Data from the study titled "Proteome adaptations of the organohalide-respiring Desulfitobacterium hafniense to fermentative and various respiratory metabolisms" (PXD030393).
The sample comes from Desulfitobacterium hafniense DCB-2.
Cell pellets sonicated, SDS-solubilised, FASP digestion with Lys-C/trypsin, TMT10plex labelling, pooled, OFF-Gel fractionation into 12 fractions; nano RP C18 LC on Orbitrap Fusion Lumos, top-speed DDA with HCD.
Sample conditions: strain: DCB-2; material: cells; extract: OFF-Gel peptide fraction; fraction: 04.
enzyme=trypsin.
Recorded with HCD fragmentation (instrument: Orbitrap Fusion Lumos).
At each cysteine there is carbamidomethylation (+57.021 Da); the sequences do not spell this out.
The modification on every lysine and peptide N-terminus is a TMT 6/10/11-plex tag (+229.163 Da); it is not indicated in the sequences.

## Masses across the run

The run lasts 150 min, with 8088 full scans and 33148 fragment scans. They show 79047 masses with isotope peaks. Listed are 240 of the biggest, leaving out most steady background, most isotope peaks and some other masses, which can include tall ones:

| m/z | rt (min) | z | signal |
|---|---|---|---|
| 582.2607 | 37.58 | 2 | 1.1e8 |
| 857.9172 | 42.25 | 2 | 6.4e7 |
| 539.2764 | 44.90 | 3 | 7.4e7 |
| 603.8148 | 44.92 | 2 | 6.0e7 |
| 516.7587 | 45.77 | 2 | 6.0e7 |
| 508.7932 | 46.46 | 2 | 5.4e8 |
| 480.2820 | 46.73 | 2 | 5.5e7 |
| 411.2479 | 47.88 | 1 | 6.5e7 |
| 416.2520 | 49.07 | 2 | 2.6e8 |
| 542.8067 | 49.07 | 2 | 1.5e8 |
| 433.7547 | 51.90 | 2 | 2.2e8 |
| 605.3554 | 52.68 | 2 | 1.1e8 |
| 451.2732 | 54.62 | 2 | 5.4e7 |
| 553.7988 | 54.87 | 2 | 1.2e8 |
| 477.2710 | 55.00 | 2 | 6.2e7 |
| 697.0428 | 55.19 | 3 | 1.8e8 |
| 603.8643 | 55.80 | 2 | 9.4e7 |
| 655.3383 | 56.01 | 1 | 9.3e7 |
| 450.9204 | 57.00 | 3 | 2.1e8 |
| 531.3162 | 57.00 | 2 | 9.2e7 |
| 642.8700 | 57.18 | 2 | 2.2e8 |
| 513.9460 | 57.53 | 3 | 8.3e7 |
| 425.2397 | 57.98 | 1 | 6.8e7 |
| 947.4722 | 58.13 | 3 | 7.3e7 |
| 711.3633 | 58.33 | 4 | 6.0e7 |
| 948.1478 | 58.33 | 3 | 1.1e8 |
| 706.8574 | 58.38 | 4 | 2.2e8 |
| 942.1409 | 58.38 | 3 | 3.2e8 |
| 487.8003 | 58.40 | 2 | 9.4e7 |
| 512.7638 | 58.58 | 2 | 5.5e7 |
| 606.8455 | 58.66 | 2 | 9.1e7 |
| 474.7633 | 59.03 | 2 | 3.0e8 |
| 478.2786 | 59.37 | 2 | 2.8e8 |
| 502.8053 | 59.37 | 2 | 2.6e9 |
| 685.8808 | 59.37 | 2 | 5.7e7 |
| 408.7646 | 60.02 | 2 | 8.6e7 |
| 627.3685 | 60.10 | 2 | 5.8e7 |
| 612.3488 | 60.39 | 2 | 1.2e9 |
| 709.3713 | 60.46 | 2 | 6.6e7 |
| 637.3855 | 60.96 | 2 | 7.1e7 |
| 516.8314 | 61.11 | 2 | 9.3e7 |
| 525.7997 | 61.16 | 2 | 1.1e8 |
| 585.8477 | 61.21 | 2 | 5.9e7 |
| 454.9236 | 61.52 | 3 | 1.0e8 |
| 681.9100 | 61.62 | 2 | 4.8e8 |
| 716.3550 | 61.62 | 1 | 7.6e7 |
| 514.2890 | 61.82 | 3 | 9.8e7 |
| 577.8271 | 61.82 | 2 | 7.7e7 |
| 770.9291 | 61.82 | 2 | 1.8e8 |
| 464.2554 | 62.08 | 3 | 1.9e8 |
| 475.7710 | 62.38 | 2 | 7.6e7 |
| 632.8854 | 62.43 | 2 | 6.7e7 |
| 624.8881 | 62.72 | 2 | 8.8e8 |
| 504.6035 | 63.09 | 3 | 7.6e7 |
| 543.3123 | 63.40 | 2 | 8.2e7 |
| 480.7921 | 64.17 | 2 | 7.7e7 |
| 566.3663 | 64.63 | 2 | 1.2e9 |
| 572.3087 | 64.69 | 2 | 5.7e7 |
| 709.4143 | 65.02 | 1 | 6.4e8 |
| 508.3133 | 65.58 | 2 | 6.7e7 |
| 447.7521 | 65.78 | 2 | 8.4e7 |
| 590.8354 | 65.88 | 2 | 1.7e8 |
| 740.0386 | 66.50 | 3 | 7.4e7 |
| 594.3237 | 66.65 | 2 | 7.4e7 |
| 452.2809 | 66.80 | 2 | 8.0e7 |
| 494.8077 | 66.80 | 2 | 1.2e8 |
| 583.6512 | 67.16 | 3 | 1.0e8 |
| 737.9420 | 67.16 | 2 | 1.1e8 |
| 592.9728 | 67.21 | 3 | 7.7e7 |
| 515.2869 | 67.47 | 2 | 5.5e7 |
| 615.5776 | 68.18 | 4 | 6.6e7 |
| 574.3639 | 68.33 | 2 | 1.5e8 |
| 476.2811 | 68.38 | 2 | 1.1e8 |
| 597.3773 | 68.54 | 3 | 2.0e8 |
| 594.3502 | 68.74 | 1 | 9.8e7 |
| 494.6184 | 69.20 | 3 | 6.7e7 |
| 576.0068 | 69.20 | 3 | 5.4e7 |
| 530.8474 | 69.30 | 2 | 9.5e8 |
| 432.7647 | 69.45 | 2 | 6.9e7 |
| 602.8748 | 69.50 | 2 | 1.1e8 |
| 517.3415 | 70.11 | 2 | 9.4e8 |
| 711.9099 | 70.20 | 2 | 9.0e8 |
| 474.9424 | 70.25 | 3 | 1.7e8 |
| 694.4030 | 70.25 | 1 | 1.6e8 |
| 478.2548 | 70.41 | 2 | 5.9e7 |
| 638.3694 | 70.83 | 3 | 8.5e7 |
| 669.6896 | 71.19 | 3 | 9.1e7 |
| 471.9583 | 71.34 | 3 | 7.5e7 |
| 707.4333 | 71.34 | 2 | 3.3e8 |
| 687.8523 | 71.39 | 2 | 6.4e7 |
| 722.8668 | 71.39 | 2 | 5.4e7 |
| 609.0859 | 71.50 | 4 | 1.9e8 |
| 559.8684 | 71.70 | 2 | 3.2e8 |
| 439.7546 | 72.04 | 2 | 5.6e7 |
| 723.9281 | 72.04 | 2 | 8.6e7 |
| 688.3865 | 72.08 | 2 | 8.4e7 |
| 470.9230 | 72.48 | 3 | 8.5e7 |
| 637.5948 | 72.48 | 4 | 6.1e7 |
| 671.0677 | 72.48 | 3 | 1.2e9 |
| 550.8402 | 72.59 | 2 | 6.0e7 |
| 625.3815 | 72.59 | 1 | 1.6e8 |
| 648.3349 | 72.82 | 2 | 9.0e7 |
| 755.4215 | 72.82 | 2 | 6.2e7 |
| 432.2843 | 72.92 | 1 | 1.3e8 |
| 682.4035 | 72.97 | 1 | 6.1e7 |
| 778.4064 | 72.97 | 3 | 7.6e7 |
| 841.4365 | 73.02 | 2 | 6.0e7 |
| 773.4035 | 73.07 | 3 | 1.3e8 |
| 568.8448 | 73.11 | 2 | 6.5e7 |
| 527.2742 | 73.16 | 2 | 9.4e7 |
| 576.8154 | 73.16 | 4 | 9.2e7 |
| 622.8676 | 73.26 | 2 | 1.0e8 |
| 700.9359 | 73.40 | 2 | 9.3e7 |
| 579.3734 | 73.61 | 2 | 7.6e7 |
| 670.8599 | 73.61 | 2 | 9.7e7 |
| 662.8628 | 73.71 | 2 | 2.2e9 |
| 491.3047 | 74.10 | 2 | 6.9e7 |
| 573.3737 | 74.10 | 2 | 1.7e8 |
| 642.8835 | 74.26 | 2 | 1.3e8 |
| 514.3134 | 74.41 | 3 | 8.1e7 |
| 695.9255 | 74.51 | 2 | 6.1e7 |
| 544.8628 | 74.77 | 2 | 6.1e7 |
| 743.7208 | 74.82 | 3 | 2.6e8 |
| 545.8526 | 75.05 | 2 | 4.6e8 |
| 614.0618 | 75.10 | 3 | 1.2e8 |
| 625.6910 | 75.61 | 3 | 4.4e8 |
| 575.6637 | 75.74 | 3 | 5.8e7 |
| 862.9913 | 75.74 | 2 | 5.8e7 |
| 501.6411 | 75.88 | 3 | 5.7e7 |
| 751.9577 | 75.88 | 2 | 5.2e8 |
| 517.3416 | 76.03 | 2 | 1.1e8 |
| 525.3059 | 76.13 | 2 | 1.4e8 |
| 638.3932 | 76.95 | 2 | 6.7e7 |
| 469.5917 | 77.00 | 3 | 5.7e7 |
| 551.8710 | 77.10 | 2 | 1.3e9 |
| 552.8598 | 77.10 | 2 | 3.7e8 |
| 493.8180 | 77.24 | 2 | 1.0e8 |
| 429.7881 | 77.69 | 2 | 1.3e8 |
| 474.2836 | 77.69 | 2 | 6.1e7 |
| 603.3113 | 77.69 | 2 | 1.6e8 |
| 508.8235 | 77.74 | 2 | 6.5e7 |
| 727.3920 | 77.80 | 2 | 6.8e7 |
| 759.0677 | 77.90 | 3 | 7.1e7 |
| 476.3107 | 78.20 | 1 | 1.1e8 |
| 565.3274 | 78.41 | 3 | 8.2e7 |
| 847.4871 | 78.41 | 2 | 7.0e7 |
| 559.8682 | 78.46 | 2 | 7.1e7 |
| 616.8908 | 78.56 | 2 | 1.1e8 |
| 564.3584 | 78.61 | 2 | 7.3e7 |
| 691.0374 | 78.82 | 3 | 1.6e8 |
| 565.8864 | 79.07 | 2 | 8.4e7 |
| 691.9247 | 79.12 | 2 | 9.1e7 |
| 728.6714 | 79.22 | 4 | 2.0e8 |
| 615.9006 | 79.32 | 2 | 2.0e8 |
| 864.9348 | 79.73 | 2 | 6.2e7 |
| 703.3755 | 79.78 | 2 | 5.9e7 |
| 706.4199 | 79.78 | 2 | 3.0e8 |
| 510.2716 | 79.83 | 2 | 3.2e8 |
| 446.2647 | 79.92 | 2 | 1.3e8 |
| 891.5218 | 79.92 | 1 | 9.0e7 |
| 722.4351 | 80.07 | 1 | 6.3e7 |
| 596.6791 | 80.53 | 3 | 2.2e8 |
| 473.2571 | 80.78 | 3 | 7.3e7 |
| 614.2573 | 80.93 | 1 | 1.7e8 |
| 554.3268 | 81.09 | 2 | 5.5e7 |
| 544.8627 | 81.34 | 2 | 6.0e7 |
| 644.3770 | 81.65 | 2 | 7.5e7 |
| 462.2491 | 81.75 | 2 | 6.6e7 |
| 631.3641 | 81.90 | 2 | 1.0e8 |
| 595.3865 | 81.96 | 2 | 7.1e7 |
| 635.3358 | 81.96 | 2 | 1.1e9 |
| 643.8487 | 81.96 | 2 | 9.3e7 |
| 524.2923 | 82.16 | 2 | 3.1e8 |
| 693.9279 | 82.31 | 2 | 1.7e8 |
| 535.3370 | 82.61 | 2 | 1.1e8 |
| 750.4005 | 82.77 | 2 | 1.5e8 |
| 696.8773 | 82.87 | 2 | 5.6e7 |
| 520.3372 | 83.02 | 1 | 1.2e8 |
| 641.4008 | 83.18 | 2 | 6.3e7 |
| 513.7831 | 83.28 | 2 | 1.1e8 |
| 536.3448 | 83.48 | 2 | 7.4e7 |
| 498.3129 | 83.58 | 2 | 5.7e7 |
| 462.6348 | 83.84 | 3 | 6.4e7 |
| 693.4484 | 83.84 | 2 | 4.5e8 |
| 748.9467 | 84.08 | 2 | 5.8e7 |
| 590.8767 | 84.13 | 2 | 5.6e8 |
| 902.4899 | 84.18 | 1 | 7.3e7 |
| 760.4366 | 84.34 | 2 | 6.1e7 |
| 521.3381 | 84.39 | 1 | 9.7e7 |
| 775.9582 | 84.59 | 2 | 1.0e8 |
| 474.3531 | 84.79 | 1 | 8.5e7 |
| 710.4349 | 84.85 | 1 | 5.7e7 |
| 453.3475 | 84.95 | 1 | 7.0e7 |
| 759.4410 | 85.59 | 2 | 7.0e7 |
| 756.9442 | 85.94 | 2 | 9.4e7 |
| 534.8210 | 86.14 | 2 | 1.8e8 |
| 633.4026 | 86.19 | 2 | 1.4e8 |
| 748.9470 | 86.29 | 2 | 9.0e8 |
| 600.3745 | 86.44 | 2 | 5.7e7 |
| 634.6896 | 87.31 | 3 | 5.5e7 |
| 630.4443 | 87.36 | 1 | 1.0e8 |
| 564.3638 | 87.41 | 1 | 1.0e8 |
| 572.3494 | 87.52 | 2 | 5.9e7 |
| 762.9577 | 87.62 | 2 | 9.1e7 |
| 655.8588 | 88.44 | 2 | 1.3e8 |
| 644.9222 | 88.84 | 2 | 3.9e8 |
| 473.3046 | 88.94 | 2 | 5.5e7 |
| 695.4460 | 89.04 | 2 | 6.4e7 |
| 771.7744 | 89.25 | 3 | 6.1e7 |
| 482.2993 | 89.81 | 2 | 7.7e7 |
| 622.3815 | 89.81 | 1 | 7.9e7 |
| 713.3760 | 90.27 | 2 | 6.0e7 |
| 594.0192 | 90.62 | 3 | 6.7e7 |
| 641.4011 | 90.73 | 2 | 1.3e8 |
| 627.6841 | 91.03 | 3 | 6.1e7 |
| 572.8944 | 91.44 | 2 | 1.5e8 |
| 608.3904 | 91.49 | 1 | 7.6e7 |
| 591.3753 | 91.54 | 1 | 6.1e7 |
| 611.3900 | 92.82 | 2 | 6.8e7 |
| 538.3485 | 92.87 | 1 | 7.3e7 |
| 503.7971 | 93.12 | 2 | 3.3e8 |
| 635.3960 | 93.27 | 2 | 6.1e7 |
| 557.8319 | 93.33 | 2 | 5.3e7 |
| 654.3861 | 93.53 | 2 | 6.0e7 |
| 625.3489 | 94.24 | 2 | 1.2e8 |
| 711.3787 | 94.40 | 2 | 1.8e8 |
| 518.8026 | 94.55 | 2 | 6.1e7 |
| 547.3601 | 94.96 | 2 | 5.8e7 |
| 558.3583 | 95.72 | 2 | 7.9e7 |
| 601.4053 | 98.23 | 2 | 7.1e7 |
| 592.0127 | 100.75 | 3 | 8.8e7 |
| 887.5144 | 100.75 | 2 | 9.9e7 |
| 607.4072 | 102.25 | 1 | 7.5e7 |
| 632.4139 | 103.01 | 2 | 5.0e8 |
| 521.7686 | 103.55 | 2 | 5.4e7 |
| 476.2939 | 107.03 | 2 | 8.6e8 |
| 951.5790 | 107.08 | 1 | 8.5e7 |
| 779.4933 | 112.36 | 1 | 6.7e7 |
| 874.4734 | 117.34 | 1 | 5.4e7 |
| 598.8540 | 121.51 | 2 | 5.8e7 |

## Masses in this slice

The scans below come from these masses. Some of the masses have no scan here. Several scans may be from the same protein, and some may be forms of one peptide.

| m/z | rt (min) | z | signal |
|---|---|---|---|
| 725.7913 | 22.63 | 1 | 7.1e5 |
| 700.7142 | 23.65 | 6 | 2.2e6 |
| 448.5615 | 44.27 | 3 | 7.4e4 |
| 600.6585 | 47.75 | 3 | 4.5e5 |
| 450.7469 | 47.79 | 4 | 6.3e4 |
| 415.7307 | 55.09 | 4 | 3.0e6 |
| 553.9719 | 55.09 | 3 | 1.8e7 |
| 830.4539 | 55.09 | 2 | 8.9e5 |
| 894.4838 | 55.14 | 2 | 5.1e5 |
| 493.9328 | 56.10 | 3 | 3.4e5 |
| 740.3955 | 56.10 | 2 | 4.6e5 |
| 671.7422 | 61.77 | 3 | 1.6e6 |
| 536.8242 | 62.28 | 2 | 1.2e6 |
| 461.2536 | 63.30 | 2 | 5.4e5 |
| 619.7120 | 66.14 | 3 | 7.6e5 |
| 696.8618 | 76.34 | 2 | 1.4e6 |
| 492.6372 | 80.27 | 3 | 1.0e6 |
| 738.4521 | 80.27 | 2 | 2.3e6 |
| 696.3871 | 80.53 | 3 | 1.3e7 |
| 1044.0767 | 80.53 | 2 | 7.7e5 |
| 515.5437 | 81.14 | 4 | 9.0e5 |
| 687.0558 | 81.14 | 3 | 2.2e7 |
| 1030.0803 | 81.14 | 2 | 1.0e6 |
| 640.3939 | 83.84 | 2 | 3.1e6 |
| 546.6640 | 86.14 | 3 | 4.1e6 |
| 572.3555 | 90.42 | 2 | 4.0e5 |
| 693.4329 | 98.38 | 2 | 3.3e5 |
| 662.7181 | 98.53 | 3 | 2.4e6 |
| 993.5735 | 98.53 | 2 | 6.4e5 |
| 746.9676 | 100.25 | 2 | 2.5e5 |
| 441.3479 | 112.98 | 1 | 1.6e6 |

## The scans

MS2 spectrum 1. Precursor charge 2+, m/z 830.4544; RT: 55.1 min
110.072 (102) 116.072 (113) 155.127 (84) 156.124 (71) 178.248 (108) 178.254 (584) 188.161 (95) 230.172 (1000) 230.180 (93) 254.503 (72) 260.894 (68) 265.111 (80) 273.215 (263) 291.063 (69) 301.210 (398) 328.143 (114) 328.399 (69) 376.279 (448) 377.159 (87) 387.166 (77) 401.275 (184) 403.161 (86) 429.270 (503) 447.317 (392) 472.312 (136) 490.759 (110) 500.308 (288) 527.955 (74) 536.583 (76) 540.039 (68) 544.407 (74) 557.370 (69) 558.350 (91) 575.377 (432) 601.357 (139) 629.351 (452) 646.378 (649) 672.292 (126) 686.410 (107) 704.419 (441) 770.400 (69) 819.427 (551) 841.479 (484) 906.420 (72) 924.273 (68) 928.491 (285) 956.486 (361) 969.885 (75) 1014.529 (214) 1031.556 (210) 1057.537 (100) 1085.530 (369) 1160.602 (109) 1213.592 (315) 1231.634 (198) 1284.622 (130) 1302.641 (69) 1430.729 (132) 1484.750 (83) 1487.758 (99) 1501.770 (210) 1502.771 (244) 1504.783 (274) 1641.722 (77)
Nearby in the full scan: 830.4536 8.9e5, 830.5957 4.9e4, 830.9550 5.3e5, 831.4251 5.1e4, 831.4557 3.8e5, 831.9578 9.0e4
Match: AQAEW[Trp->Kynurenin]HEQAK
Estimated confidence: good, 90%
What each peak is: 110.07 is imm(H) | 230.17 is tag ion | 273.22 is a_1 | 301.21 is b_1 | 328.14 is internal W[Trp->Kynurenin]H | 376.28 is y_1 | 401.28 is a_2 | 429.27 is b_2 | 447.32 is y_2 | 472.31 is a_3 | 500.31 is b_3 | 557.37 is y_3-H2O | 558.35 is y_3-NH3 | 575.38 is y_3 | 601.36 is a_4 | 629.35 is b_4 | 686.41 is y_4-H2O | 704.42 is y_4 | 819.43 is b_5 | 841.48 is y_5 | 928.49 is a_6 | 956.49 is b_6 | 1014.53 is y_6-NH3 | 1031.56 is y_6 | 1057.54 is a_7 | 1085.53 is b_7 | 1160.60 is y_7 | 1213.59 is b_8 | 1231.63 is y_8 | 1284.62 is b_9

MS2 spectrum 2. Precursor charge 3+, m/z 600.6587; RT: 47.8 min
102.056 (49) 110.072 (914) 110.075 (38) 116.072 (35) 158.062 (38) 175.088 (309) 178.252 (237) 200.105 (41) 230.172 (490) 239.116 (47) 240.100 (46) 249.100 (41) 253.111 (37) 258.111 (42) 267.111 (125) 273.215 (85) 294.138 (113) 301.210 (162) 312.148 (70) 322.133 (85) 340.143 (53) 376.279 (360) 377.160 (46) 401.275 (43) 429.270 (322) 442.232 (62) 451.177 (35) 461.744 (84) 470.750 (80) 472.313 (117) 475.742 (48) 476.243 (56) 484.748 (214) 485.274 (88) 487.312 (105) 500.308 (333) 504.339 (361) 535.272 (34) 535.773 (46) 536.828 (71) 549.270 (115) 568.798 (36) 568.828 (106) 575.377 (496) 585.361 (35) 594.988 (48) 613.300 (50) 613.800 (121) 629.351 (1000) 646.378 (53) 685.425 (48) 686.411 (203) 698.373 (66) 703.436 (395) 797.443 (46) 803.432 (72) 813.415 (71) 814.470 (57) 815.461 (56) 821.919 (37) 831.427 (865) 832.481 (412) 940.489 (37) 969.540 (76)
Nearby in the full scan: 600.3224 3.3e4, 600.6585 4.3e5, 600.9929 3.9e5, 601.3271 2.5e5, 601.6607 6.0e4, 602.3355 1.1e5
Match: AQAEW[Oxidation]HEQAQK
Estimated confidence: good, 90%
What each peak is: 102.06 is imm(E) | 110.07 is imm(H) | 200.11 is internal QA | 230.17 is tag ion | 239.12 is internal HE-CO | 240.10 is internal EQ-H2O | 249.10 is internal HE-H2O | 258.11 is internal EQ | 267.11 is internal HE | 273.22 is a_1 | 301.21 is b_1 | 312.15 is internal W[Oxidation]H-CO | 340.14 is internal W[Oxidation]H | 376.28 is y_1 | 401.28 is a_2 | 429.27 is b_2 | 472.31 is a_3 | 475.74 is b_6-H2O++ | 476.24 is b_6-H2O++ 13C | 484.75 is b_6++ | 485.27 is y_6++ | 487.31 is y_2-NH3 | 500.31 is b_3 | 504.34 is y_2 | 549.27 is b_7++ | 575.38 is y_3 | 594.99 is p-NH3+++ | 613.30 is b_8++ | 629.35 is b_4 | 685.43 is y_4-H2O | 686.41 is y_4-NH3 | 703.44 is y_4 | 803.43 is a_5 | 813.42 is b_5-H2O | 814.47 is y_5-H2O | 815.46 is y_5-NH3 | 831.43 is b_5 | 832.48 is y_5 | 969.54 is y_6

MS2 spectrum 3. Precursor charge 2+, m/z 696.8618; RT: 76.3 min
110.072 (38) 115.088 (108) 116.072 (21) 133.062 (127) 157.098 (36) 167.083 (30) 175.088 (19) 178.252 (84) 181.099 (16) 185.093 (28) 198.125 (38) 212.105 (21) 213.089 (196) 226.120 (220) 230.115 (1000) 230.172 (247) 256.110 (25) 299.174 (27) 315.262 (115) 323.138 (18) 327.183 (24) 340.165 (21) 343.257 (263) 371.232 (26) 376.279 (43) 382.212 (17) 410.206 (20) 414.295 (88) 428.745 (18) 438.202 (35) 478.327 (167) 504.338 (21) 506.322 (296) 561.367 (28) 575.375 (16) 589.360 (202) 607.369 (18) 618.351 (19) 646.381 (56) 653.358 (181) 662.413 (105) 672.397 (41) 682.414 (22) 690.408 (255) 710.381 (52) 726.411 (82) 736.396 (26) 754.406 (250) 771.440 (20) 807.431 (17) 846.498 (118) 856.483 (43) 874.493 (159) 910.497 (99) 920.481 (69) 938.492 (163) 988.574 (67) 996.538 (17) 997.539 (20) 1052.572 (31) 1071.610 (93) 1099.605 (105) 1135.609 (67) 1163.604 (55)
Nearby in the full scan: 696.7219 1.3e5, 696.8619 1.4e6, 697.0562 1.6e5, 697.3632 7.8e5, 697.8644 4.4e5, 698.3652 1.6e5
Match: LYM[Oxidation]TPSPQPN
Estimated confidence: firm, 99%
What each peak is: 133.06 is y_1 | 157.10 is internal PS-CO | 167.08 is internal PS-H2O | 185.09 is internal PS | 198.13 is internal PQ-CO | 212.11 is y_2-H2O | 213.09 is y_2-NH3 | 226.12 is internal PQ | 230.12 is y_2 | 230.17 is tag ion | 315.26 is a_1 | 340.17 is y_3-H2O | 343.26 is b_1 | 410.21 is internal PSPQ | 438.20 is y_4-NH3 | 478.33 is a_2 | 506.32 is b_2 | 589.36 is b_3-CH4SO | 653.36 is b_3 | 690.41 is b_4-CH4SO | 726.41 is a_4 | 736.40 is b_4-H2O | 754.41 is b_4 | 874.49 is b_6-CH4SO | 910.50 is a_6 | 920.48 is b_6-H2O | 938.49 is b_6 | 1099.61 is b_8-CH4SO | 1135.61 is a_8 | 1163.60 is b_8

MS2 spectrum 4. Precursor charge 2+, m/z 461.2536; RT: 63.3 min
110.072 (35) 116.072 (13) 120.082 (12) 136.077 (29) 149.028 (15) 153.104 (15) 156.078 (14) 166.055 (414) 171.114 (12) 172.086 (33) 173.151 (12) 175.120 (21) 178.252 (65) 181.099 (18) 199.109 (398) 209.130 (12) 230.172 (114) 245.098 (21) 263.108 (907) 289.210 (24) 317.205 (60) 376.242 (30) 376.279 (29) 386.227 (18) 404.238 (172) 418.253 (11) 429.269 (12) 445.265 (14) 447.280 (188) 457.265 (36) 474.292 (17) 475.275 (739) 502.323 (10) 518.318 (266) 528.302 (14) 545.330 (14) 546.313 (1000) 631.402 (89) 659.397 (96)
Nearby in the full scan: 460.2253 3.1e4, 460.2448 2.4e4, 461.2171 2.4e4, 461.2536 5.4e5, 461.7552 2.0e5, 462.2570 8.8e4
Match: SSAAIPM[Oxidation]
Estimated confidence: firm, 99%
What each peak is: 166.06 is y_1 | 199.11 is y_2-CH4SO | 230.17 is tag ion | 245.10 is y_2-H2O | 263.11 is y_2 | 289.21 is a_1 | 317.21 is b_1 | 376.24 is a_2 | 386.23 is b_2-H2O | 404.24 is b_2 | 447.28 is a_3 | 457.27 is b_3-H2O | 475.28 is b_3 | 518.32 is a_4 | 528.30 is b_4-H2O | 546.31 is b_4 | 631.40 is a_5 | 659.40 is b_5

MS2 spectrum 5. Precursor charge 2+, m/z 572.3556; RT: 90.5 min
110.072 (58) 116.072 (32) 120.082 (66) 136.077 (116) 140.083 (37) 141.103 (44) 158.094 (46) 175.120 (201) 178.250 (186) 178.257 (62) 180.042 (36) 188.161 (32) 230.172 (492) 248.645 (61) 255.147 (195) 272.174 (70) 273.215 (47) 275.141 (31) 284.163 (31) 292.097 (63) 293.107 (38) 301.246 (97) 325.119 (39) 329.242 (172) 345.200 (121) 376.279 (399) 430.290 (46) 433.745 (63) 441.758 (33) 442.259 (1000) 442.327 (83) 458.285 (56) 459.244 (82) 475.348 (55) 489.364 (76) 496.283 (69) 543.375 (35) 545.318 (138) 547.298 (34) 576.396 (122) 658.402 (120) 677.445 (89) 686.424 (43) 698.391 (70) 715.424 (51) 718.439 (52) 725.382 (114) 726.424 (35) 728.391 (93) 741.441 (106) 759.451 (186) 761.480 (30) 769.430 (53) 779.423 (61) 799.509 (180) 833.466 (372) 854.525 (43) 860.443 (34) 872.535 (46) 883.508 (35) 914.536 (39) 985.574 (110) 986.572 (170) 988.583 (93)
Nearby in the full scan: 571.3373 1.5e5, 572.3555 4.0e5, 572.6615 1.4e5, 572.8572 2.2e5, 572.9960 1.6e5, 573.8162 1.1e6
Match: DISLTLPR
Estimated confidence: firm, 99%
What each peak is: 158.09 is y_1-NH3 | 175.12 is y_1 | 230.17 is tag ion | 255.15 is y_2-NH3 | 272.17 is y_2 | 345.20 is b_1 | 430.29 is a_2 | 458.29 is b_2 | 545.32 is b_3 | 658.40 is b_4 | 686.42 is y_6 | 741.44 is b_5-H2O | 759.45 is b_5 | 799.51 is y_7 | 854.53 is b_6-H2O | 872.54 is b_6

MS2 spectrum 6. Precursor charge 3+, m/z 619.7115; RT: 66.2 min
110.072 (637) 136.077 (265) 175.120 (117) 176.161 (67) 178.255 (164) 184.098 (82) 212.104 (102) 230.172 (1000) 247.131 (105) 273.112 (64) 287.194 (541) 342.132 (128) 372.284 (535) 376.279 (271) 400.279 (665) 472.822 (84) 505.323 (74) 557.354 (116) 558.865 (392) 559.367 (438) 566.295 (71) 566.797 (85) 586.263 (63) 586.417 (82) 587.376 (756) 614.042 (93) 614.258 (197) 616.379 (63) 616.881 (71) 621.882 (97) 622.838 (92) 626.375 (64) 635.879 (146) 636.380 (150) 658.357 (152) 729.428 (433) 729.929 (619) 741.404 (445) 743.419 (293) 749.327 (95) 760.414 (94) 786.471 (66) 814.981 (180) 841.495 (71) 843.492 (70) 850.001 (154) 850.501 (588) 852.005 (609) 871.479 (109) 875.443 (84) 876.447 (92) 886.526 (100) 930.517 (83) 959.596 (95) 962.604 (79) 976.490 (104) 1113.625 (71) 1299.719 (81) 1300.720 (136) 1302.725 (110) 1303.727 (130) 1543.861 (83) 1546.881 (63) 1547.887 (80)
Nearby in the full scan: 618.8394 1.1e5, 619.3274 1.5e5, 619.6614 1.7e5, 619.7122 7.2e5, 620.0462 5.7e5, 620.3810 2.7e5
Match: GIPEDATKPNK
Estimated confidence: firm, 99%
What each peak is: 230.17 is tag ion | 287.19 is b_1 | 342.13 is internal PED | 372.28 is a_2 | 376.28 is y_1 | 400.28 is b_2 | 472.82 is y_4++ | 558.87 is y_6++ | 559.37 is y_6++ 13C | 587.38 is y_3 | 614.04 is p-NH3+++ | 616.38 is y_7++ | 616.88 is y_7++ 13C | 626.38 is b_4 | 635.88 is b_8++ | 636.38 is b_8++ 13C | 729.43 is y_9++ | 729.93 is y_9++ 13C | 741.40 is b_5 | 871.48 is internal PEDATK

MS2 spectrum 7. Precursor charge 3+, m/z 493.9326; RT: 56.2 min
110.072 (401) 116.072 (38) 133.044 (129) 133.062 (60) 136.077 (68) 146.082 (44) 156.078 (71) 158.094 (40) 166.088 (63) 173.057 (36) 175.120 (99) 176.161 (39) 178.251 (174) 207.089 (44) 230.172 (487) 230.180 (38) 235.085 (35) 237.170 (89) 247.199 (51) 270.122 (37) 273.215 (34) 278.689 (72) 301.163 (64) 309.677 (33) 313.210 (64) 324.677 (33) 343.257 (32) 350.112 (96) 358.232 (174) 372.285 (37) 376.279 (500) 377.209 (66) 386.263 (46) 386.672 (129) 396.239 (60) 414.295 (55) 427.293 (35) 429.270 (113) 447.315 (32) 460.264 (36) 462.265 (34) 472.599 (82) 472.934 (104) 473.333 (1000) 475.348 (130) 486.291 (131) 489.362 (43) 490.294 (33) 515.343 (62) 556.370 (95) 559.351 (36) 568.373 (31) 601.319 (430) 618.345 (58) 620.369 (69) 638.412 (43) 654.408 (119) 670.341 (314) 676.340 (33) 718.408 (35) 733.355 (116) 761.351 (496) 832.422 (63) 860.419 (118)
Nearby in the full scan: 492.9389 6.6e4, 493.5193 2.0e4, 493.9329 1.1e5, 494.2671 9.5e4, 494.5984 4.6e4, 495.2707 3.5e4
Match: QAGDCVM[Oxidation]PK
Estimated confidence: firm, 99%
What each peak is: 133.04 is imm(C(cam)) | 173.06 is internal GD | 230.17 is tag ion | 237.17 is y_2++ | 358.23 is b_1 | 376.28 is y_1 | 429.27 is b_2 | 472.60 is p-CH4SO+++ | 472.93 is p-CH4SO+++ 13C | 473.33 is y_2 | 486.29 is b_3 | 556.37 is y_3-CH4SO | 601.32 is b_4 | 620.37 is y_3 | 733.36 is a_5 | 761.35 is b_5 | 832.42 is a_6 | 860.42 is b_6

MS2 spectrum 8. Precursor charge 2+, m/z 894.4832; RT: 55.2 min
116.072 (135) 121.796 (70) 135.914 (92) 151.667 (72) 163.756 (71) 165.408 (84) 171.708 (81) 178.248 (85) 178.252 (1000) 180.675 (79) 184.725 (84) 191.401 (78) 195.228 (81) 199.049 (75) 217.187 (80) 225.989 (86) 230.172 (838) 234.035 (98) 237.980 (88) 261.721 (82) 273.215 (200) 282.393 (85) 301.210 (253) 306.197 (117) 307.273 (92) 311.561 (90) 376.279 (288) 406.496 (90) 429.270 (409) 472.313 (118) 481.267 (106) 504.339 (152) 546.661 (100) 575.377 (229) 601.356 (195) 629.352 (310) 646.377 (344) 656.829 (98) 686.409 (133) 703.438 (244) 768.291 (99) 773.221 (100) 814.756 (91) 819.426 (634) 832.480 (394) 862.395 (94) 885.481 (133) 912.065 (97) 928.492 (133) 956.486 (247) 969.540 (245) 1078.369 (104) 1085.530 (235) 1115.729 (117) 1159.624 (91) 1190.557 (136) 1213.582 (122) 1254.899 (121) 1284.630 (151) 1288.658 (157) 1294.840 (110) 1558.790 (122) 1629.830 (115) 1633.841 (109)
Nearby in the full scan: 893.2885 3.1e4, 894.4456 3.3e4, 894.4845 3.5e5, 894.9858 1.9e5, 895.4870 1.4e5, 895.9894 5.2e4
Compared with scan 2, this peptide measures about 12.00 Da lighter. The peaks in common include scan 2's b_2, b_4, y_1, y_2, y_3, y_4, y_5 and y_6. Shifted by that mass: that scan's b_5 to 819.43.
Match: AQAEW[Trp->Kynurenin]HEQAQK
Estimated confidence: good, 90%
What each peak is: 230.17 is tag ion | 273.22 is a_1 | 301.21 is b_1 | 376.28 is y_1 | 429.27 is b_2 | 472.31 is a_3 | 504.34 is y_2 | 575.38 is y_3 | 601.36 is a_4 | 629.35 is b_4 | 686.41 is y_4-NH3 | 703.44 is y_4 | 819.43 is b_5 | 832.48 is y_5 | 885.48 is p-H2O++ | 928.49 is a_6 | 956.49 is b_6 | 969.54 is y_6 | 1085.53 is b_7 | 1159.62 is y_7 | 1213.58 is b_8 | 1284.63 is b_9 | 1288.66 is y_8

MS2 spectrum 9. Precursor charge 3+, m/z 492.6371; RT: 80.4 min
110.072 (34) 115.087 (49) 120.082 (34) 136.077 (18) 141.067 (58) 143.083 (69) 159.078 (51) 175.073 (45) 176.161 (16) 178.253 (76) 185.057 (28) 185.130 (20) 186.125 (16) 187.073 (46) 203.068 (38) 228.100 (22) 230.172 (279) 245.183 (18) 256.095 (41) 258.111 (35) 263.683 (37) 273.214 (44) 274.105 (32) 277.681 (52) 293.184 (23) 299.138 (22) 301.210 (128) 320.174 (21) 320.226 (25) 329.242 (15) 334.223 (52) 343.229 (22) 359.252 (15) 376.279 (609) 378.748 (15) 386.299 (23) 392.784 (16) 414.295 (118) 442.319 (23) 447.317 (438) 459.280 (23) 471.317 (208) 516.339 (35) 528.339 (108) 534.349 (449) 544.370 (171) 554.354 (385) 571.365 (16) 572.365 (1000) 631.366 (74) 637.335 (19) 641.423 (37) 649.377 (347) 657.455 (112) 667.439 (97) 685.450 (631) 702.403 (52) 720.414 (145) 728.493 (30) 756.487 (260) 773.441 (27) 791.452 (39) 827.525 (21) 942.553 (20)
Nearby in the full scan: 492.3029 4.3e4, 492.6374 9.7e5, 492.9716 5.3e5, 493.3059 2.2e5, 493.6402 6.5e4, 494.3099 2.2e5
Match: ALGTLAADSAK
Estimated confidence: firm, 99%
What each peak is: 115.09 is internal AA-CO | 141.07 is internal GT-H2O | 143.08 is internal AA | 159.08 is internal GT | 175.07 is internal DS-CO | 185.06 is internal DS-H2O | 185.13 is internal LA | 187.07 is internal AD | 203.07 is internal DS | 230.17 is tag ion | 256.10 is internal ADS-H2O | 258.11 is internal AAD | 273.21 is a_1 | 274.11 is internal ADS | 301.21 is b_1 | 359.25 is y_1-NH3 | 376.28 is y_1 | 386.30 is a_2 | 414.30 is b_2 | 447.32 is y_2 | 471.32 is b_3 | 516.34 is y_3-H2O | 534.35 is y_3 | 544.37 is a_4 | 554.35 is b_4-H2O | 572.37 is b_4 | 631.37 is y_4-H2O | 649.38 is y_4 | 657.46 is a_5 | 667.44 is b_5-H2O | 685.45 is b_5 | 702.40 is y_5-H2O | 720.41 is y_5 | 728.49 is a_6 | 756.49 is b_6 | 773.44 is y_6-H2O | 791.45 is y_6 | 827.53 is b_7 | 942.55 is b_8

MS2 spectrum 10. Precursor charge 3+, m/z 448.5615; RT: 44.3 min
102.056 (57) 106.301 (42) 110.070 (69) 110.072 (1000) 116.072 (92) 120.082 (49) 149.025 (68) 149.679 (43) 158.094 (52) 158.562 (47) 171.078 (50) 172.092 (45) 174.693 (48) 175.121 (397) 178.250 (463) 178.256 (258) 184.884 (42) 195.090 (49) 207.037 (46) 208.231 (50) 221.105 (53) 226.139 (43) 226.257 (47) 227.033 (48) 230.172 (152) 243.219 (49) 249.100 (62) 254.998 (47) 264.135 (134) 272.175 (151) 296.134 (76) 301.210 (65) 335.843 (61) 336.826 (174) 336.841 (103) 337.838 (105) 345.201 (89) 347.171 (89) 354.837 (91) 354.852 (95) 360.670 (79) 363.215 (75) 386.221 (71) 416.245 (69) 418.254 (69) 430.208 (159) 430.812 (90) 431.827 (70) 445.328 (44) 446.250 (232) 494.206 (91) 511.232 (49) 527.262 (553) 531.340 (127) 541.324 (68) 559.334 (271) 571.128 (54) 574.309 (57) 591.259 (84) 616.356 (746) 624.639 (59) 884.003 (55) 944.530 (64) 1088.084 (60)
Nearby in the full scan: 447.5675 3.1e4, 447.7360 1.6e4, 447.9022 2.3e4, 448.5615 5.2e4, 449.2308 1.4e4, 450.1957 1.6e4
Match: DTLGHPM[Oxidation]GDR
Estimated confidence: firm, 98%
What each peak is: 110.07 is imm(H) | 158.09 is y_1-NH3 | 175.12 is y_1 | 195.09 is internal GH | 230.17 is tag ion | 264.14 is y_5-CH4SO++ | 296.13 is y_5++ | 345.20 is b_1 | 347.17 is y_3 | 418.25 is a_2 | 430.21 is y_4-CH4SO | 446.25 is b_2 | 494.21 is y_4 | 527.26 is y_5-CH4SO | 531.34 is a_3 | 541.32 is b_3-H2O | 559.33 is b_3 | 591.26 is y_5 | 616.36 is b_4

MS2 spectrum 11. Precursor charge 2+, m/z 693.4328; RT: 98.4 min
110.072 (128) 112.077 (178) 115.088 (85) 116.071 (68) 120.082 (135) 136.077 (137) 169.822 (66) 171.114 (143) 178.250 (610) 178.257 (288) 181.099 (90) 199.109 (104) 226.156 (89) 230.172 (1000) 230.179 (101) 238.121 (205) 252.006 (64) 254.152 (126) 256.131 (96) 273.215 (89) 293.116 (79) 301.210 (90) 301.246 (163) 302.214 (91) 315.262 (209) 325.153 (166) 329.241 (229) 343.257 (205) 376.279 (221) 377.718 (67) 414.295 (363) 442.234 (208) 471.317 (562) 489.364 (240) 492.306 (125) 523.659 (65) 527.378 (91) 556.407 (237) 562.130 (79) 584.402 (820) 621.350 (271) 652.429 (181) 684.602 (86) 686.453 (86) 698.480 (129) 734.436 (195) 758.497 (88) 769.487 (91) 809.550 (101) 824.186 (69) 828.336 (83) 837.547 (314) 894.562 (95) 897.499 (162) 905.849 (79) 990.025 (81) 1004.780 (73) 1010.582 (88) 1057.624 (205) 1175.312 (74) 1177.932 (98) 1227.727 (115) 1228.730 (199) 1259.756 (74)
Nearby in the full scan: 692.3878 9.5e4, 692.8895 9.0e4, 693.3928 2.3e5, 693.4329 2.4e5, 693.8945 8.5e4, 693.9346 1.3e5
Match: VYELYLK
Estimated confidence: firm, 99%
What each peak is: 136.08 is imm(Y) | 230.17 is tag ion | 301.25 is a_1 | 329.24 is b_1 | 376.28 is y_1 | 489.36 is y_2 | 492.31 is b_2 | 621.35 is b_3 | 652.43 is y_3 | 734.44 is b_4 | 894.56 is y_5 | 897.50 is b_5 | 1010.58 is b_6 | 1057.62 is y_6

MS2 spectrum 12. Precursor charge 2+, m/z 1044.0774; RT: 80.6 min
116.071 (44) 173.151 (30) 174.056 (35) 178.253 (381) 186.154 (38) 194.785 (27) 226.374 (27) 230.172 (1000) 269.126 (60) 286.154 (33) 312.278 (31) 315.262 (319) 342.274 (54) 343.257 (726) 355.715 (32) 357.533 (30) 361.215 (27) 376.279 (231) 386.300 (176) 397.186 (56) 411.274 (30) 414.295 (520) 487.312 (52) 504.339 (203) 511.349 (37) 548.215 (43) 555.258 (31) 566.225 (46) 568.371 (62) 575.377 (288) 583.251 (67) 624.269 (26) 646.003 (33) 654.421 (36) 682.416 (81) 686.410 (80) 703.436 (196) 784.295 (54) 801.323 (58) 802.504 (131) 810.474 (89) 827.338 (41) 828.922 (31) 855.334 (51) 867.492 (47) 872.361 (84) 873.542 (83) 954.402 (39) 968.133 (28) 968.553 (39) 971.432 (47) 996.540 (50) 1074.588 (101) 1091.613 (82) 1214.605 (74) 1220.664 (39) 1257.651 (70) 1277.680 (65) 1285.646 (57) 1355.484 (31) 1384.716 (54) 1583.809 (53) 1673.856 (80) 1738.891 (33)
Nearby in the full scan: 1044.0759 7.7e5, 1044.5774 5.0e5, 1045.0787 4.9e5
Match: LAPGNQGEW[Dioxidation]AVQAQK
Estimated confidence: good, 90%
What each peak is: 230.17 is tag ion | 269.13 is internal PGN | 315.26 is a_1 | 343.26 is b_1 | 376.28 is y_1 | 386.30 is a_2 | 397.19 is internal PGNQ | 414.30 is b_2 | 487.31 is y_2-NH3 | 504.34 is y_2 | 511.35 is b_3 | 568.37 is b_4 | 575.38 is y_3 | 583.25 is internal PGNQGE | 654.42 is a_5 | 682.42 is b_5 | 686.41 is y_4-NH3 | 703.44 is y_4 | 802.50 is y_5 | 810.47 is b_6 | 828.92 is y_13-NH3++ | 867.49 is b_7 | 873.54 is y_6 | 996.54 is b_8 | 1074.59 is y_7-NH3 | 1091.61 is y_7 | 1214.61 is b_9 | 1220.66 is y_8 | 1257.65 is a_10 | 1277.68 is y_9 | 1285.65 is b_10 | 1384.72 is b_11 | 1583.81 is b_13 | 1673.86 is y_13

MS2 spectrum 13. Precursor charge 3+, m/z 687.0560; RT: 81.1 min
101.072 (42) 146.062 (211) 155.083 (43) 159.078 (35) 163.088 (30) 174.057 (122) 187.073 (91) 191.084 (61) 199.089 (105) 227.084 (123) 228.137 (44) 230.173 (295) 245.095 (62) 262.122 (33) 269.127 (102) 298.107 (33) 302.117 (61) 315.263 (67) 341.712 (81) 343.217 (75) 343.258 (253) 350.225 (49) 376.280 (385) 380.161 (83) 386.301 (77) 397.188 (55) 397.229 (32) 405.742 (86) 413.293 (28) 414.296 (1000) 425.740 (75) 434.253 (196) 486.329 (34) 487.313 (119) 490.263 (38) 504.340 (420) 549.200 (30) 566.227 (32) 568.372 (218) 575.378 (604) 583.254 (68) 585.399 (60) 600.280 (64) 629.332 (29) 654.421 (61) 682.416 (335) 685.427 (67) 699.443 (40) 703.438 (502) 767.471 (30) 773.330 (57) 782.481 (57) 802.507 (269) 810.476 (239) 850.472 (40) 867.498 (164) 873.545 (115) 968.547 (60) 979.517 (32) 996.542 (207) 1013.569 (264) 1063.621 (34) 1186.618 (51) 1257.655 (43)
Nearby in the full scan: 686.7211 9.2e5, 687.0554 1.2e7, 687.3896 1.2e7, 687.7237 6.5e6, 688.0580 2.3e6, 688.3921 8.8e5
Against scan 12, this peptide measures about 27.99 Da lighter. The peaks in common include scan 12's b_7, b_8, y_1, y_2, y_3, y_4, y_5 and y_6. Shifted by that mass: that scan's b_9 to 1186.62, b_10 to 1257.66, y_7 to 1063.62.
Match: LAPGNQGEW[Trp->Kynurenin]AVQAQK
Estimated confidence: good, 90%
What each peak is: 101.07 is imm(Q) | 155.08 is internal PG | 159.08 is internal GE-CO | 187.07 is internal GE | 228.14 is internal VQ | 230.17 is tag ion | 262.12 is internal W[Trp->Kynurenin]A | 269.13 is internal PGN | 315.26 is a_1 | 343.26 is b_1 | 376.28 is y_1 | 386.30 is a_2 | 397.19 is internal PGNQ | 414.30 is b_2 | 486.33 is y_2-H2O | 487.31 is y_2-NH3 | 504.34 is y_2 | 568.37 is b_4 | 575.38 is y_3 | 583.25 is internal PGNQGE | 654.42 is a_5 | 682.42 is b_5 | 685.43 is y_4-H2O | 703.44 is y_4 | 782.48 is a_6 | 802.51 is y_5 | 810.48 is b_6 | 850.47 is b_7-NH3 | 867.50 is b_7 | 873.55 is y_6 | 968.55 is a_8 | 979.52 is b_8-NH3 | 996.54 is b_8 | 1063.62 is y_7 | 1186.62 is b_9 | 1257.66 is b_10

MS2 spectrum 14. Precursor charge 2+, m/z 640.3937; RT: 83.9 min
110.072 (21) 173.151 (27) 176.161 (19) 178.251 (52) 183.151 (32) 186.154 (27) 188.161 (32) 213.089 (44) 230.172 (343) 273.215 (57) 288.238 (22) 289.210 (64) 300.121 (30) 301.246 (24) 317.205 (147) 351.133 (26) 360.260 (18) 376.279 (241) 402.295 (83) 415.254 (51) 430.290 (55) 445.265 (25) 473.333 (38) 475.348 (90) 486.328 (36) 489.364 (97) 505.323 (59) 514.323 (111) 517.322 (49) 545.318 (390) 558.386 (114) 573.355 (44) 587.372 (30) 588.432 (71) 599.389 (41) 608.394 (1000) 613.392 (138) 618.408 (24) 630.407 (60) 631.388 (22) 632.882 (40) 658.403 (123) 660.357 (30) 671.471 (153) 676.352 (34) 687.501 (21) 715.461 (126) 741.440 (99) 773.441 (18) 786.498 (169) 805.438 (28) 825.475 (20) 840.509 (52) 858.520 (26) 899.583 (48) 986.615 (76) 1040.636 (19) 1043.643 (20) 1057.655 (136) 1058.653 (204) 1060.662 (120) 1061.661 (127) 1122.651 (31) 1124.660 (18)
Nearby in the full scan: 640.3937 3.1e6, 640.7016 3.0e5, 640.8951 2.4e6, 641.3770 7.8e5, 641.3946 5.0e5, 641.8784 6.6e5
Match: SIDLM[Oxidation]VK
Estimated confidence: firm, 99%
What each peak is: 230.17 is tag ion | 289.21 is a_1 | 317.21 is b_1 | 376.28 is y_1 | 402.30 is a_2 | 430.29 is b_2 | 475.35 is y_2 | 517.32 is a_3 | 545.32 is b_3 | 558.39 is y_3-CH4SO | 608.39 is p-CH4SO++ | 630.41 is a_4 | 631.39 is p-H2O++ | 658.40 is b_4 | 671.47 is y_4-CH4SO | 741.44 is b_5-CH4SO | 786.50 is y_5-CH4SO | 805.44 is b_5 | 840.51 is b_6-CH4SO | 899.58 is y_6-CH4SO

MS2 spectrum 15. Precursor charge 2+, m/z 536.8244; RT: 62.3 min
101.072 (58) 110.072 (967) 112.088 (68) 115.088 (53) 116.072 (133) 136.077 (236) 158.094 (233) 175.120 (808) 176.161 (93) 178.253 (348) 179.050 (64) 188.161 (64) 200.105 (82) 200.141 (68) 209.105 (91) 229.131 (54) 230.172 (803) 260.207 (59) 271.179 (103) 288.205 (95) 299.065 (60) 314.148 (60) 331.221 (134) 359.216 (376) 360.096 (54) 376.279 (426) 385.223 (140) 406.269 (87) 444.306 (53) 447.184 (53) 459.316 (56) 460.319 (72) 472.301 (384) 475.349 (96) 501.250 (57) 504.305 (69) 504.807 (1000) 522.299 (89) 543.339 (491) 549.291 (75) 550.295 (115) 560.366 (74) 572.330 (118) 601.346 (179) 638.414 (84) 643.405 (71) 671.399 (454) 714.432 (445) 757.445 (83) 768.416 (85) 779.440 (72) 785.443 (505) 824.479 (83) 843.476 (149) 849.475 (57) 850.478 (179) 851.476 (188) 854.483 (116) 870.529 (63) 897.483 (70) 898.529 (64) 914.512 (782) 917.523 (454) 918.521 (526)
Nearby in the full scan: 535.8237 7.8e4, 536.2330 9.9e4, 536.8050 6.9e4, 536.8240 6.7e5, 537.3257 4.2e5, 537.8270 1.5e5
Match: EIAQNLR
Estimated confidence: firm, 99%
What each peak is: 101.07 is imm(Q) | 112.09 is imm(R-NH3) | 158.09 is y_1-NH3 | 175.12 is y_1 | 230.17 is tag ion | 271.18 is y_2-NH3 | 288.21 is y_2 | 314.15 is internal AQN | 331.22 is a_1 | 359.22 is b_1 | 385.22 is y_3-NH3 | 444.31 is a_2 | 472.30 is b_2 | 543.34 is b_3 | 601.35 is y_5 | 643.41 is a_4 | 671.40 is b_4 | 714.43 is y_6 | 757.45 is a_5 | 768.42 is b_5-NH3 | 785.44 is b_5 | 870.53 is a_6 | 898.53 is b_6

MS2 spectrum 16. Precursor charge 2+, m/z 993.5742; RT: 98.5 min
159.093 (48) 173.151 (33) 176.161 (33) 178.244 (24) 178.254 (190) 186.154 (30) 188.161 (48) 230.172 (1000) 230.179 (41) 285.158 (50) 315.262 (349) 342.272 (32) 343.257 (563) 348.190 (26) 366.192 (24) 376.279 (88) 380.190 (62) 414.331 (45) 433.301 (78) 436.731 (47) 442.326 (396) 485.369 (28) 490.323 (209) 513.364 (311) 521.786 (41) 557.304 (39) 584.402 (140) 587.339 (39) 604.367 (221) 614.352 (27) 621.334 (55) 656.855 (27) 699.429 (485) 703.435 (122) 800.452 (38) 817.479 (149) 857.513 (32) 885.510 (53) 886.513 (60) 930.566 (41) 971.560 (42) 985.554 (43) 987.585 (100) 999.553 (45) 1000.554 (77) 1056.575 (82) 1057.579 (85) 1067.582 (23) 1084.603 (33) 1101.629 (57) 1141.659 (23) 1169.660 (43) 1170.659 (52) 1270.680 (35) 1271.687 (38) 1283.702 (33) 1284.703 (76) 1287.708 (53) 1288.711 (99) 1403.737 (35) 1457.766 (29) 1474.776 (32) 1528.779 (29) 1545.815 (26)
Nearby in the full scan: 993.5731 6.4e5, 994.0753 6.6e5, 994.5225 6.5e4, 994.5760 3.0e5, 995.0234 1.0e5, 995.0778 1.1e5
Match: IVAADWNGLNVNGGK
Estimated confidence: firm, 99%
What each peak is: 159.09 is imm(W) | 230.17 is tag ion | 285.16 is internal NGL | 315.26 is a_1 | 343.26 is b_1 | 376.28 is y_1 | 414.33 is a_2 | 433.30 is y_2 | 442.33 is b_2 | 485.37 is a_3 | 490.32 is y_3 | 513.36 is b_3 | 584.40 is b_4 | 587.34 is y_4-NH3 | 604.37 is y_4 | 699.43 is b_5 | 703.44 is y_5 | 800.45 is y_6-NH3 | 817.48 is y_6 | 857.51 is a_6 | 885.51 is b_6 | 886.51 is b_6 13C | 930.57 is y_7 | 971.56 is a_7 | 987.59 is y_8 | 999.55 is b_7 | 1056.58 is b_8 | 1057.58 is b_8 13C | 1084.60 is y_9-NH3 | 1101.63 is y_9 | 1141.66 is a_9 | 1169.66 is b_9 | 1170.66 is b_9 13C | 1270.68 is y_10-NH3 | 1271.69 is y_10-NH3 13C | 1283.70 is b_10 | 1287.71 is y_10

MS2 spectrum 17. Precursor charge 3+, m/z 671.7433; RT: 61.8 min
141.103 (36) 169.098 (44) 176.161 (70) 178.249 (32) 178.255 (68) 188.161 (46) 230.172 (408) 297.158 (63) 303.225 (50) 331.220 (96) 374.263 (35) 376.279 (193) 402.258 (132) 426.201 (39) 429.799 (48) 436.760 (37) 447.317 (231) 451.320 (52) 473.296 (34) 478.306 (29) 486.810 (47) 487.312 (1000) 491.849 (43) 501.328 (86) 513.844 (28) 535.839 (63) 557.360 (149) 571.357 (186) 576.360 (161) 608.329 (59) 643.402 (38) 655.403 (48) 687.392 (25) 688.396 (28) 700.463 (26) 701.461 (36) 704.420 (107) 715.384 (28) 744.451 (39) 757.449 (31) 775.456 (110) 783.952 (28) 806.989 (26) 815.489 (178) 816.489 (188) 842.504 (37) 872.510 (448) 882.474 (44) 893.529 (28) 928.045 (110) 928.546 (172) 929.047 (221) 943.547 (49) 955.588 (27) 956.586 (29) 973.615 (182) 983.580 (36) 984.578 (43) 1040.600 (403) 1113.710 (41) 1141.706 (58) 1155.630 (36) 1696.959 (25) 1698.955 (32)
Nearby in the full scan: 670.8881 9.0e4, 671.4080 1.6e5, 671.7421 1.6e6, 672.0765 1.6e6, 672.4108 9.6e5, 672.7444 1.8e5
Match: TAVKDPAPAQEAK
Estimated confidence: firm, 99%
What each peak is: 141.10 is internal PA-CO | 169.10 is internal PA | 230.17 is tag ion | 297.16 is internal PAQ | 303.23 is a_1 | 331.22 is b_1 | 374.26 is a_2 | 376.28 is y_1 | 402.26 is b_2 | 426.20 is internal PAQE | 429.80 is b_4++ | 436.76 is y_6++ | 447.32 is y_2 | 473.30 is internal KD | 478.31 is b_5-H2O++ | 487.31 is b_5++ | 501.33 is b_3 | 535.84 is b_6++ | 571.36 is b_7++ | 576.36 is y_3 | 643.40 is internal AVKD | 655.40 is b_9++ | 687.39 is y_4-NH3 | 704.42 is y_4 | 757.45 is y_5-H2O | 775.46 is y_5 | 783.95 is b_11++ | 872.51 is y_6 | 943.55 is y_7 | 956.59 is b_5-NH3 | 973.62 is b_5 | 1040.60 is y_8 | 1113.71 is a_7 | 1141.71 is b_7 | 1155.63 is y_9

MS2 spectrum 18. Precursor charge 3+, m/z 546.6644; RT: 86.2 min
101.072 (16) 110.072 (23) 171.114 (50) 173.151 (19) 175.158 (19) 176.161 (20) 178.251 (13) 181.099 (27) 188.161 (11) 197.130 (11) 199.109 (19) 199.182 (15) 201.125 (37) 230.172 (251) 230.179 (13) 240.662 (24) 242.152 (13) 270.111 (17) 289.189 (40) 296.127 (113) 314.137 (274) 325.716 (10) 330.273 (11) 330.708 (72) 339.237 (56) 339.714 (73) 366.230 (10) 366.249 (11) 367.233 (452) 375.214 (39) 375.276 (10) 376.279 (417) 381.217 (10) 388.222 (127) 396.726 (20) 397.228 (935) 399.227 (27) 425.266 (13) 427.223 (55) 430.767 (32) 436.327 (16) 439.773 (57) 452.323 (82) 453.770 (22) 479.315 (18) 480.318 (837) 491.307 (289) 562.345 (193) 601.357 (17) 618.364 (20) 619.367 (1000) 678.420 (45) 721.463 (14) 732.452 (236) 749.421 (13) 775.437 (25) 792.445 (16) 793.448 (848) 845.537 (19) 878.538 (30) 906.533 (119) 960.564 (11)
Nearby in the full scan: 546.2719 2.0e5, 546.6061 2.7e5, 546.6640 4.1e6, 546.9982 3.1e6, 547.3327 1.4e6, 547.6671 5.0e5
Match: HLPTDILGADK
Estimated confidence: firm, 99%
What each peak is: 110.07 is imm(H) | 171.11 is internal LG | 181.10 is internal PT-H2O | 199.11 is internal PT | 230.17 is tag ion | 240.66 is b_2++ | 242.15 is internal LGA | 289.19 is b_3++ | 296.13 is internal PTD-H2O | 314.14 is internal PTD | 330.71 is b_4-H2O++ | 339.24 is a_1 | 339.71 is b_4++ | 367.23 is b_1 | 376.28 is y_1 | 388.22 is b_5-H2O++ | 397.23 is b_5++ | 399.23 is internal DILG | 427.22 is internal LPTD | 452.32 is a_2 | 453.77 is b_6++ | 480.32 is b_2 | 491.31 is y_2 | 562.35 is y_3 | 601.36 is y_4-H2O | 619.37 is y_4 | 678.42 is b_4 | 732.45 is y_5 | 775.44 is b_5-H2O | 793.45 is b_5 | 845.54 is y_6 | 878.54 is a_6 | 906.53 is b_6 | 960.56 is y_7

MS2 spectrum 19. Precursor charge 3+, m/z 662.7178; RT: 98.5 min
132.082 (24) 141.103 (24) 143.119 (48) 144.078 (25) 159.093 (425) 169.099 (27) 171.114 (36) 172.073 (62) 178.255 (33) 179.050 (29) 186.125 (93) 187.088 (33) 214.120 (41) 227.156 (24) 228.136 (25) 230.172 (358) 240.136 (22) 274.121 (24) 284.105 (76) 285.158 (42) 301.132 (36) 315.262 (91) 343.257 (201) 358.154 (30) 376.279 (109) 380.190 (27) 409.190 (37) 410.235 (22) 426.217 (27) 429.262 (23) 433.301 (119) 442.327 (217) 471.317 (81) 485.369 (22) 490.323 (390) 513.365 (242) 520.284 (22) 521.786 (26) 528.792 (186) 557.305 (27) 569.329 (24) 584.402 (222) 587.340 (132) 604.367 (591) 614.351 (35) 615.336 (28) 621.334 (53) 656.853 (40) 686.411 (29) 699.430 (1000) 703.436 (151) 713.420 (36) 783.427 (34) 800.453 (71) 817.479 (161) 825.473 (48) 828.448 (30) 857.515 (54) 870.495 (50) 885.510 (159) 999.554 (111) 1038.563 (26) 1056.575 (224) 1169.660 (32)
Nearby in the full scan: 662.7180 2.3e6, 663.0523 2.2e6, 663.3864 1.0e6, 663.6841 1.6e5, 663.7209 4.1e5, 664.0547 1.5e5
Same neutral mass as scan 16, at another charge and at about the same time. Shared peaks include scan 16's b_8, b_9, y_1, y_2, y_3, y_4, y_5 and y_6.
Match: IVAADWNGLNVNGGK
Estimated confidence: firm, 99%
What each peak is: 143.12 is internal VA-CO | 144.08 is internal NG-CO | 159.09 is imm(W) | 171.11 is internal VA | 172.07 is internal NG | 186.13 is internal NV-CO | 214.12 is internal NV | 228.14 is internal LN | 230.17 is tag ion | 285.16 is internal NGL | 301.13 is internal WN | 315.26 is a_1 | 343.26 is b_1 | 358.15 is internal WNG | 376.28 is y_1 | 433.30 is y_2 | 442.33 is b_2 | 485.37 is a_3 | 490.32 is y_3 | 513.37 is b_3 | 584.40 is b_4 | 587.34 is y_4-NH3 | 604.37 is y_4 | 686.41 is y_5-NH3 | 699.43 is b_5 | 703.44 is y_5 | 800.45 is y_6-NH3 | 817.48 is y_6 | 857.52 is a_6 | 885.51 is b_6 | 999.55 is b_7 | 1038.56 is b_8-H2O | 1056.58 is b_8 | 1169.66 is b_9

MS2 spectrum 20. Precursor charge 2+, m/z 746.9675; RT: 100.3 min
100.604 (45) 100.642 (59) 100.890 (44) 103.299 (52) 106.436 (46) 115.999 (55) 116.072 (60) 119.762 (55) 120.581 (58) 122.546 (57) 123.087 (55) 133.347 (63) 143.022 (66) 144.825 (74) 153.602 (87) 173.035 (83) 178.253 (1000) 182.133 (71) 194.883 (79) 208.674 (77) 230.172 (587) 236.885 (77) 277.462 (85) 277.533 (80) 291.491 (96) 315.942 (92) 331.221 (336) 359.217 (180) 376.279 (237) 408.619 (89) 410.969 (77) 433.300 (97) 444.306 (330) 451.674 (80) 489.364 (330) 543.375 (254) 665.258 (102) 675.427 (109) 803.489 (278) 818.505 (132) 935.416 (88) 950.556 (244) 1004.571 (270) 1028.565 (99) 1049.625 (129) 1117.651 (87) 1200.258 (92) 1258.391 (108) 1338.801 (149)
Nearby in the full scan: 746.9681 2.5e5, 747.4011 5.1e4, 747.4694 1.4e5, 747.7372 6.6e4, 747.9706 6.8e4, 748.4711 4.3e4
Match: TLVFGAADLK
Estimated confidence: firm, 99%
What each peak is: 230.17 is tag ion | 331.22 is b_1 | 376.28 is y_1 | 444.31 is b_2 | 489.36 is y_2 | 543.38 is b_3 | 675.43 is y_4 | 803.49 is y_6 | 818.51 is b_6 | 950.56 is y_7 | 1004.57 is b_8 | 1049.63 is y_8 | 1117.65 is b_9

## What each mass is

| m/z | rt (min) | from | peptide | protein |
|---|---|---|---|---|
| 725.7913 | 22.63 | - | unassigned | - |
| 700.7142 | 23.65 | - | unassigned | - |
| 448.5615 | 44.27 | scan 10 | DTLGHPM[Oxidation]GDR | Diguanylate cyclase (B8G2F8) |
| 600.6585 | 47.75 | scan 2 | AQAEW[Oxidation]HEQAQK | Major membrane immunogen, membrane-anchored lipoprotein (B8FP30) |
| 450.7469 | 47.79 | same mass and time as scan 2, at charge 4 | AQAEW[Oxidation]HEQAQK | Major membrane immunogen, membrane-anchored lipoprotein (B8FP30) |
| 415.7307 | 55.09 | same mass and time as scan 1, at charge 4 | AQAEW[Trp->Kynurenin]HEQAK | Major membrane immunogen, membrane-anchored lipoprotein (B8FP30) |
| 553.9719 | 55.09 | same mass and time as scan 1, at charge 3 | AQAEW[Trp->Kynurenin]HEQAK | Major membrane immunogen, membrane-anchored lipoprotein (B8FP30) |
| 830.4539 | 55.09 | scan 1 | AQAEW[Trp->Kynurenin]HEQAK | Major membrane immunogen, membrane-anchored lipoprotein (B8FP30) |
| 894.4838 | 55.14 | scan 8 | AQAEW[Trp->Kynurenin]HEQAQK | Major membrane immunogen, membrane-anchored lipoprotein (B8FP30) |
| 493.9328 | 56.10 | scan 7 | QAGDCVM[Oxidation]PK | MOSC domain containing protein (B8FNT3) |
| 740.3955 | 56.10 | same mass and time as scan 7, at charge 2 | QAGDCVM[Oxidation]PK | MOSC domain containing protein (B8FNT3) |
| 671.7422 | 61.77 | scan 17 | TAVKDPAPAQEAK | Major membrane immunogen, membrane-anchored lipoprotein (B8FP30) |
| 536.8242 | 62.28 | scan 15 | EIAQNLR | Diguanylate cyclase (B8G2F8) |
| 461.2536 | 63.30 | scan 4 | SSAAIPM[Oxidation] | htpX |
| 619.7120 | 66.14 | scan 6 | GIPEDATKPNK | Major membrane immunogen, membrane-anchored lipoprotein (B8FP30) |
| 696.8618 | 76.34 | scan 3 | LYM[Oxidation]TPSPQPN | htpX |
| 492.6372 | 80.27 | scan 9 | ALGTLAADSAK | Methyl-accepting chemotaxis sensory transducer (B8FWP6) |
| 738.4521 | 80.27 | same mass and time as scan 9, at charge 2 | ALGTLAADSAK | Methyl-accepting chemotaxis sensory transducer (B8FWP6) |
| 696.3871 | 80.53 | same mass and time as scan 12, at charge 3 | LAPGNQGEW[Dioxidation]AVQAQK | Major membrane immunogen, membrane-anchored lipoprotein (B8FP30) |
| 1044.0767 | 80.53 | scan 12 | LAPGNQGEW[Dioxidation]AVQAQK | Major membrane immunogen, membrane-anchored lipoprotein (B8FP30) |
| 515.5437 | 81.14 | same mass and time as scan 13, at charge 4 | LAPGNQGEW[Trp->Kynurenin]AVQAQK | Major membrane immunogen, membrane-anchored lipoprotein (B8FP30) |
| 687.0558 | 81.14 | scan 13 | LAPGNQGEW[Trp->Kynurenin]AVQAQK | Major membrane immunogen, membrane-anchored lipoprotein (B8FP30) |
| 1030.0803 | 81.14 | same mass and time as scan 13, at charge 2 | LAPGNQGEW[Trp->Kynurenin]AVQAQK | Major membrane immunogen, membrane-anchored lipoprotein (B8FP30) |
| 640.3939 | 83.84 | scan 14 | SIDLM[Oxidation]VK | Methyl-accepting chemotaxis sensory transducer (B8FWP6) |
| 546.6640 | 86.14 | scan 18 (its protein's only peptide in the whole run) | HLPTDILGADK | Sigma54 specific transcriptional regulator, Fis family (B8FQQ1) (rests on one peptide) |
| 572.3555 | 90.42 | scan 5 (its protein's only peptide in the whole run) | DISLTLPR | UvrABC system protein A (B8FST5) (rests on one peptide) |
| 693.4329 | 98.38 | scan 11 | VYELYLK | ATP-dependent DNA helicase (B8FP41) |
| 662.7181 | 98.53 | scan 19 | IVAADWNGLNVNGGK | Major membrane immunogen, membrane-anchored lipoprotein (B8FP30) |
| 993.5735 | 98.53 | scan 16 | IVAADWNGLNVNGGK | Major membrane immunogen, membrane-anchored lipoprotein (B8FP30) |
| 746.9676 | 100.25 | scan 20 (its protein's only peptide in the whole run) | TLVFGAADLK | tadA (rests on one peptide) |
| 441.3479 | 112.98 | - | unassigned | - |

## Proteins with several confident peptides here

- Scans 1, 2, 6, 8, 12, 13, 16, 17 and 19: 6 peptides of Major membrane immunogen, membrane-anchored lipoprotein (Dhaf_1503, B8FP30). These scans cover residues 31-43, 105-115, 199-213, 232-241, 332-342 and 353-367 of its 415 residues.
- Scans 3 and 4: 2 peptides of Protease HtpX homolog (htpX, B8G2E4). These scans cover residues 91-100 and 236-242 of its 285 residues.
- Scans 9 and 14: 2 peptides of Methyl-accepting chemotaxis sensory transducer (Dhaf_4543, B8FWP6). These scans cover residues 43-53 and 534-540 of its 663 residues.
- Scans 10 and 15: 2 peptides of Diguanylate cyclase (Dhaf_3290, B8G2F8). These scans cover residues 365-374 and 378-384 of its 473 residues.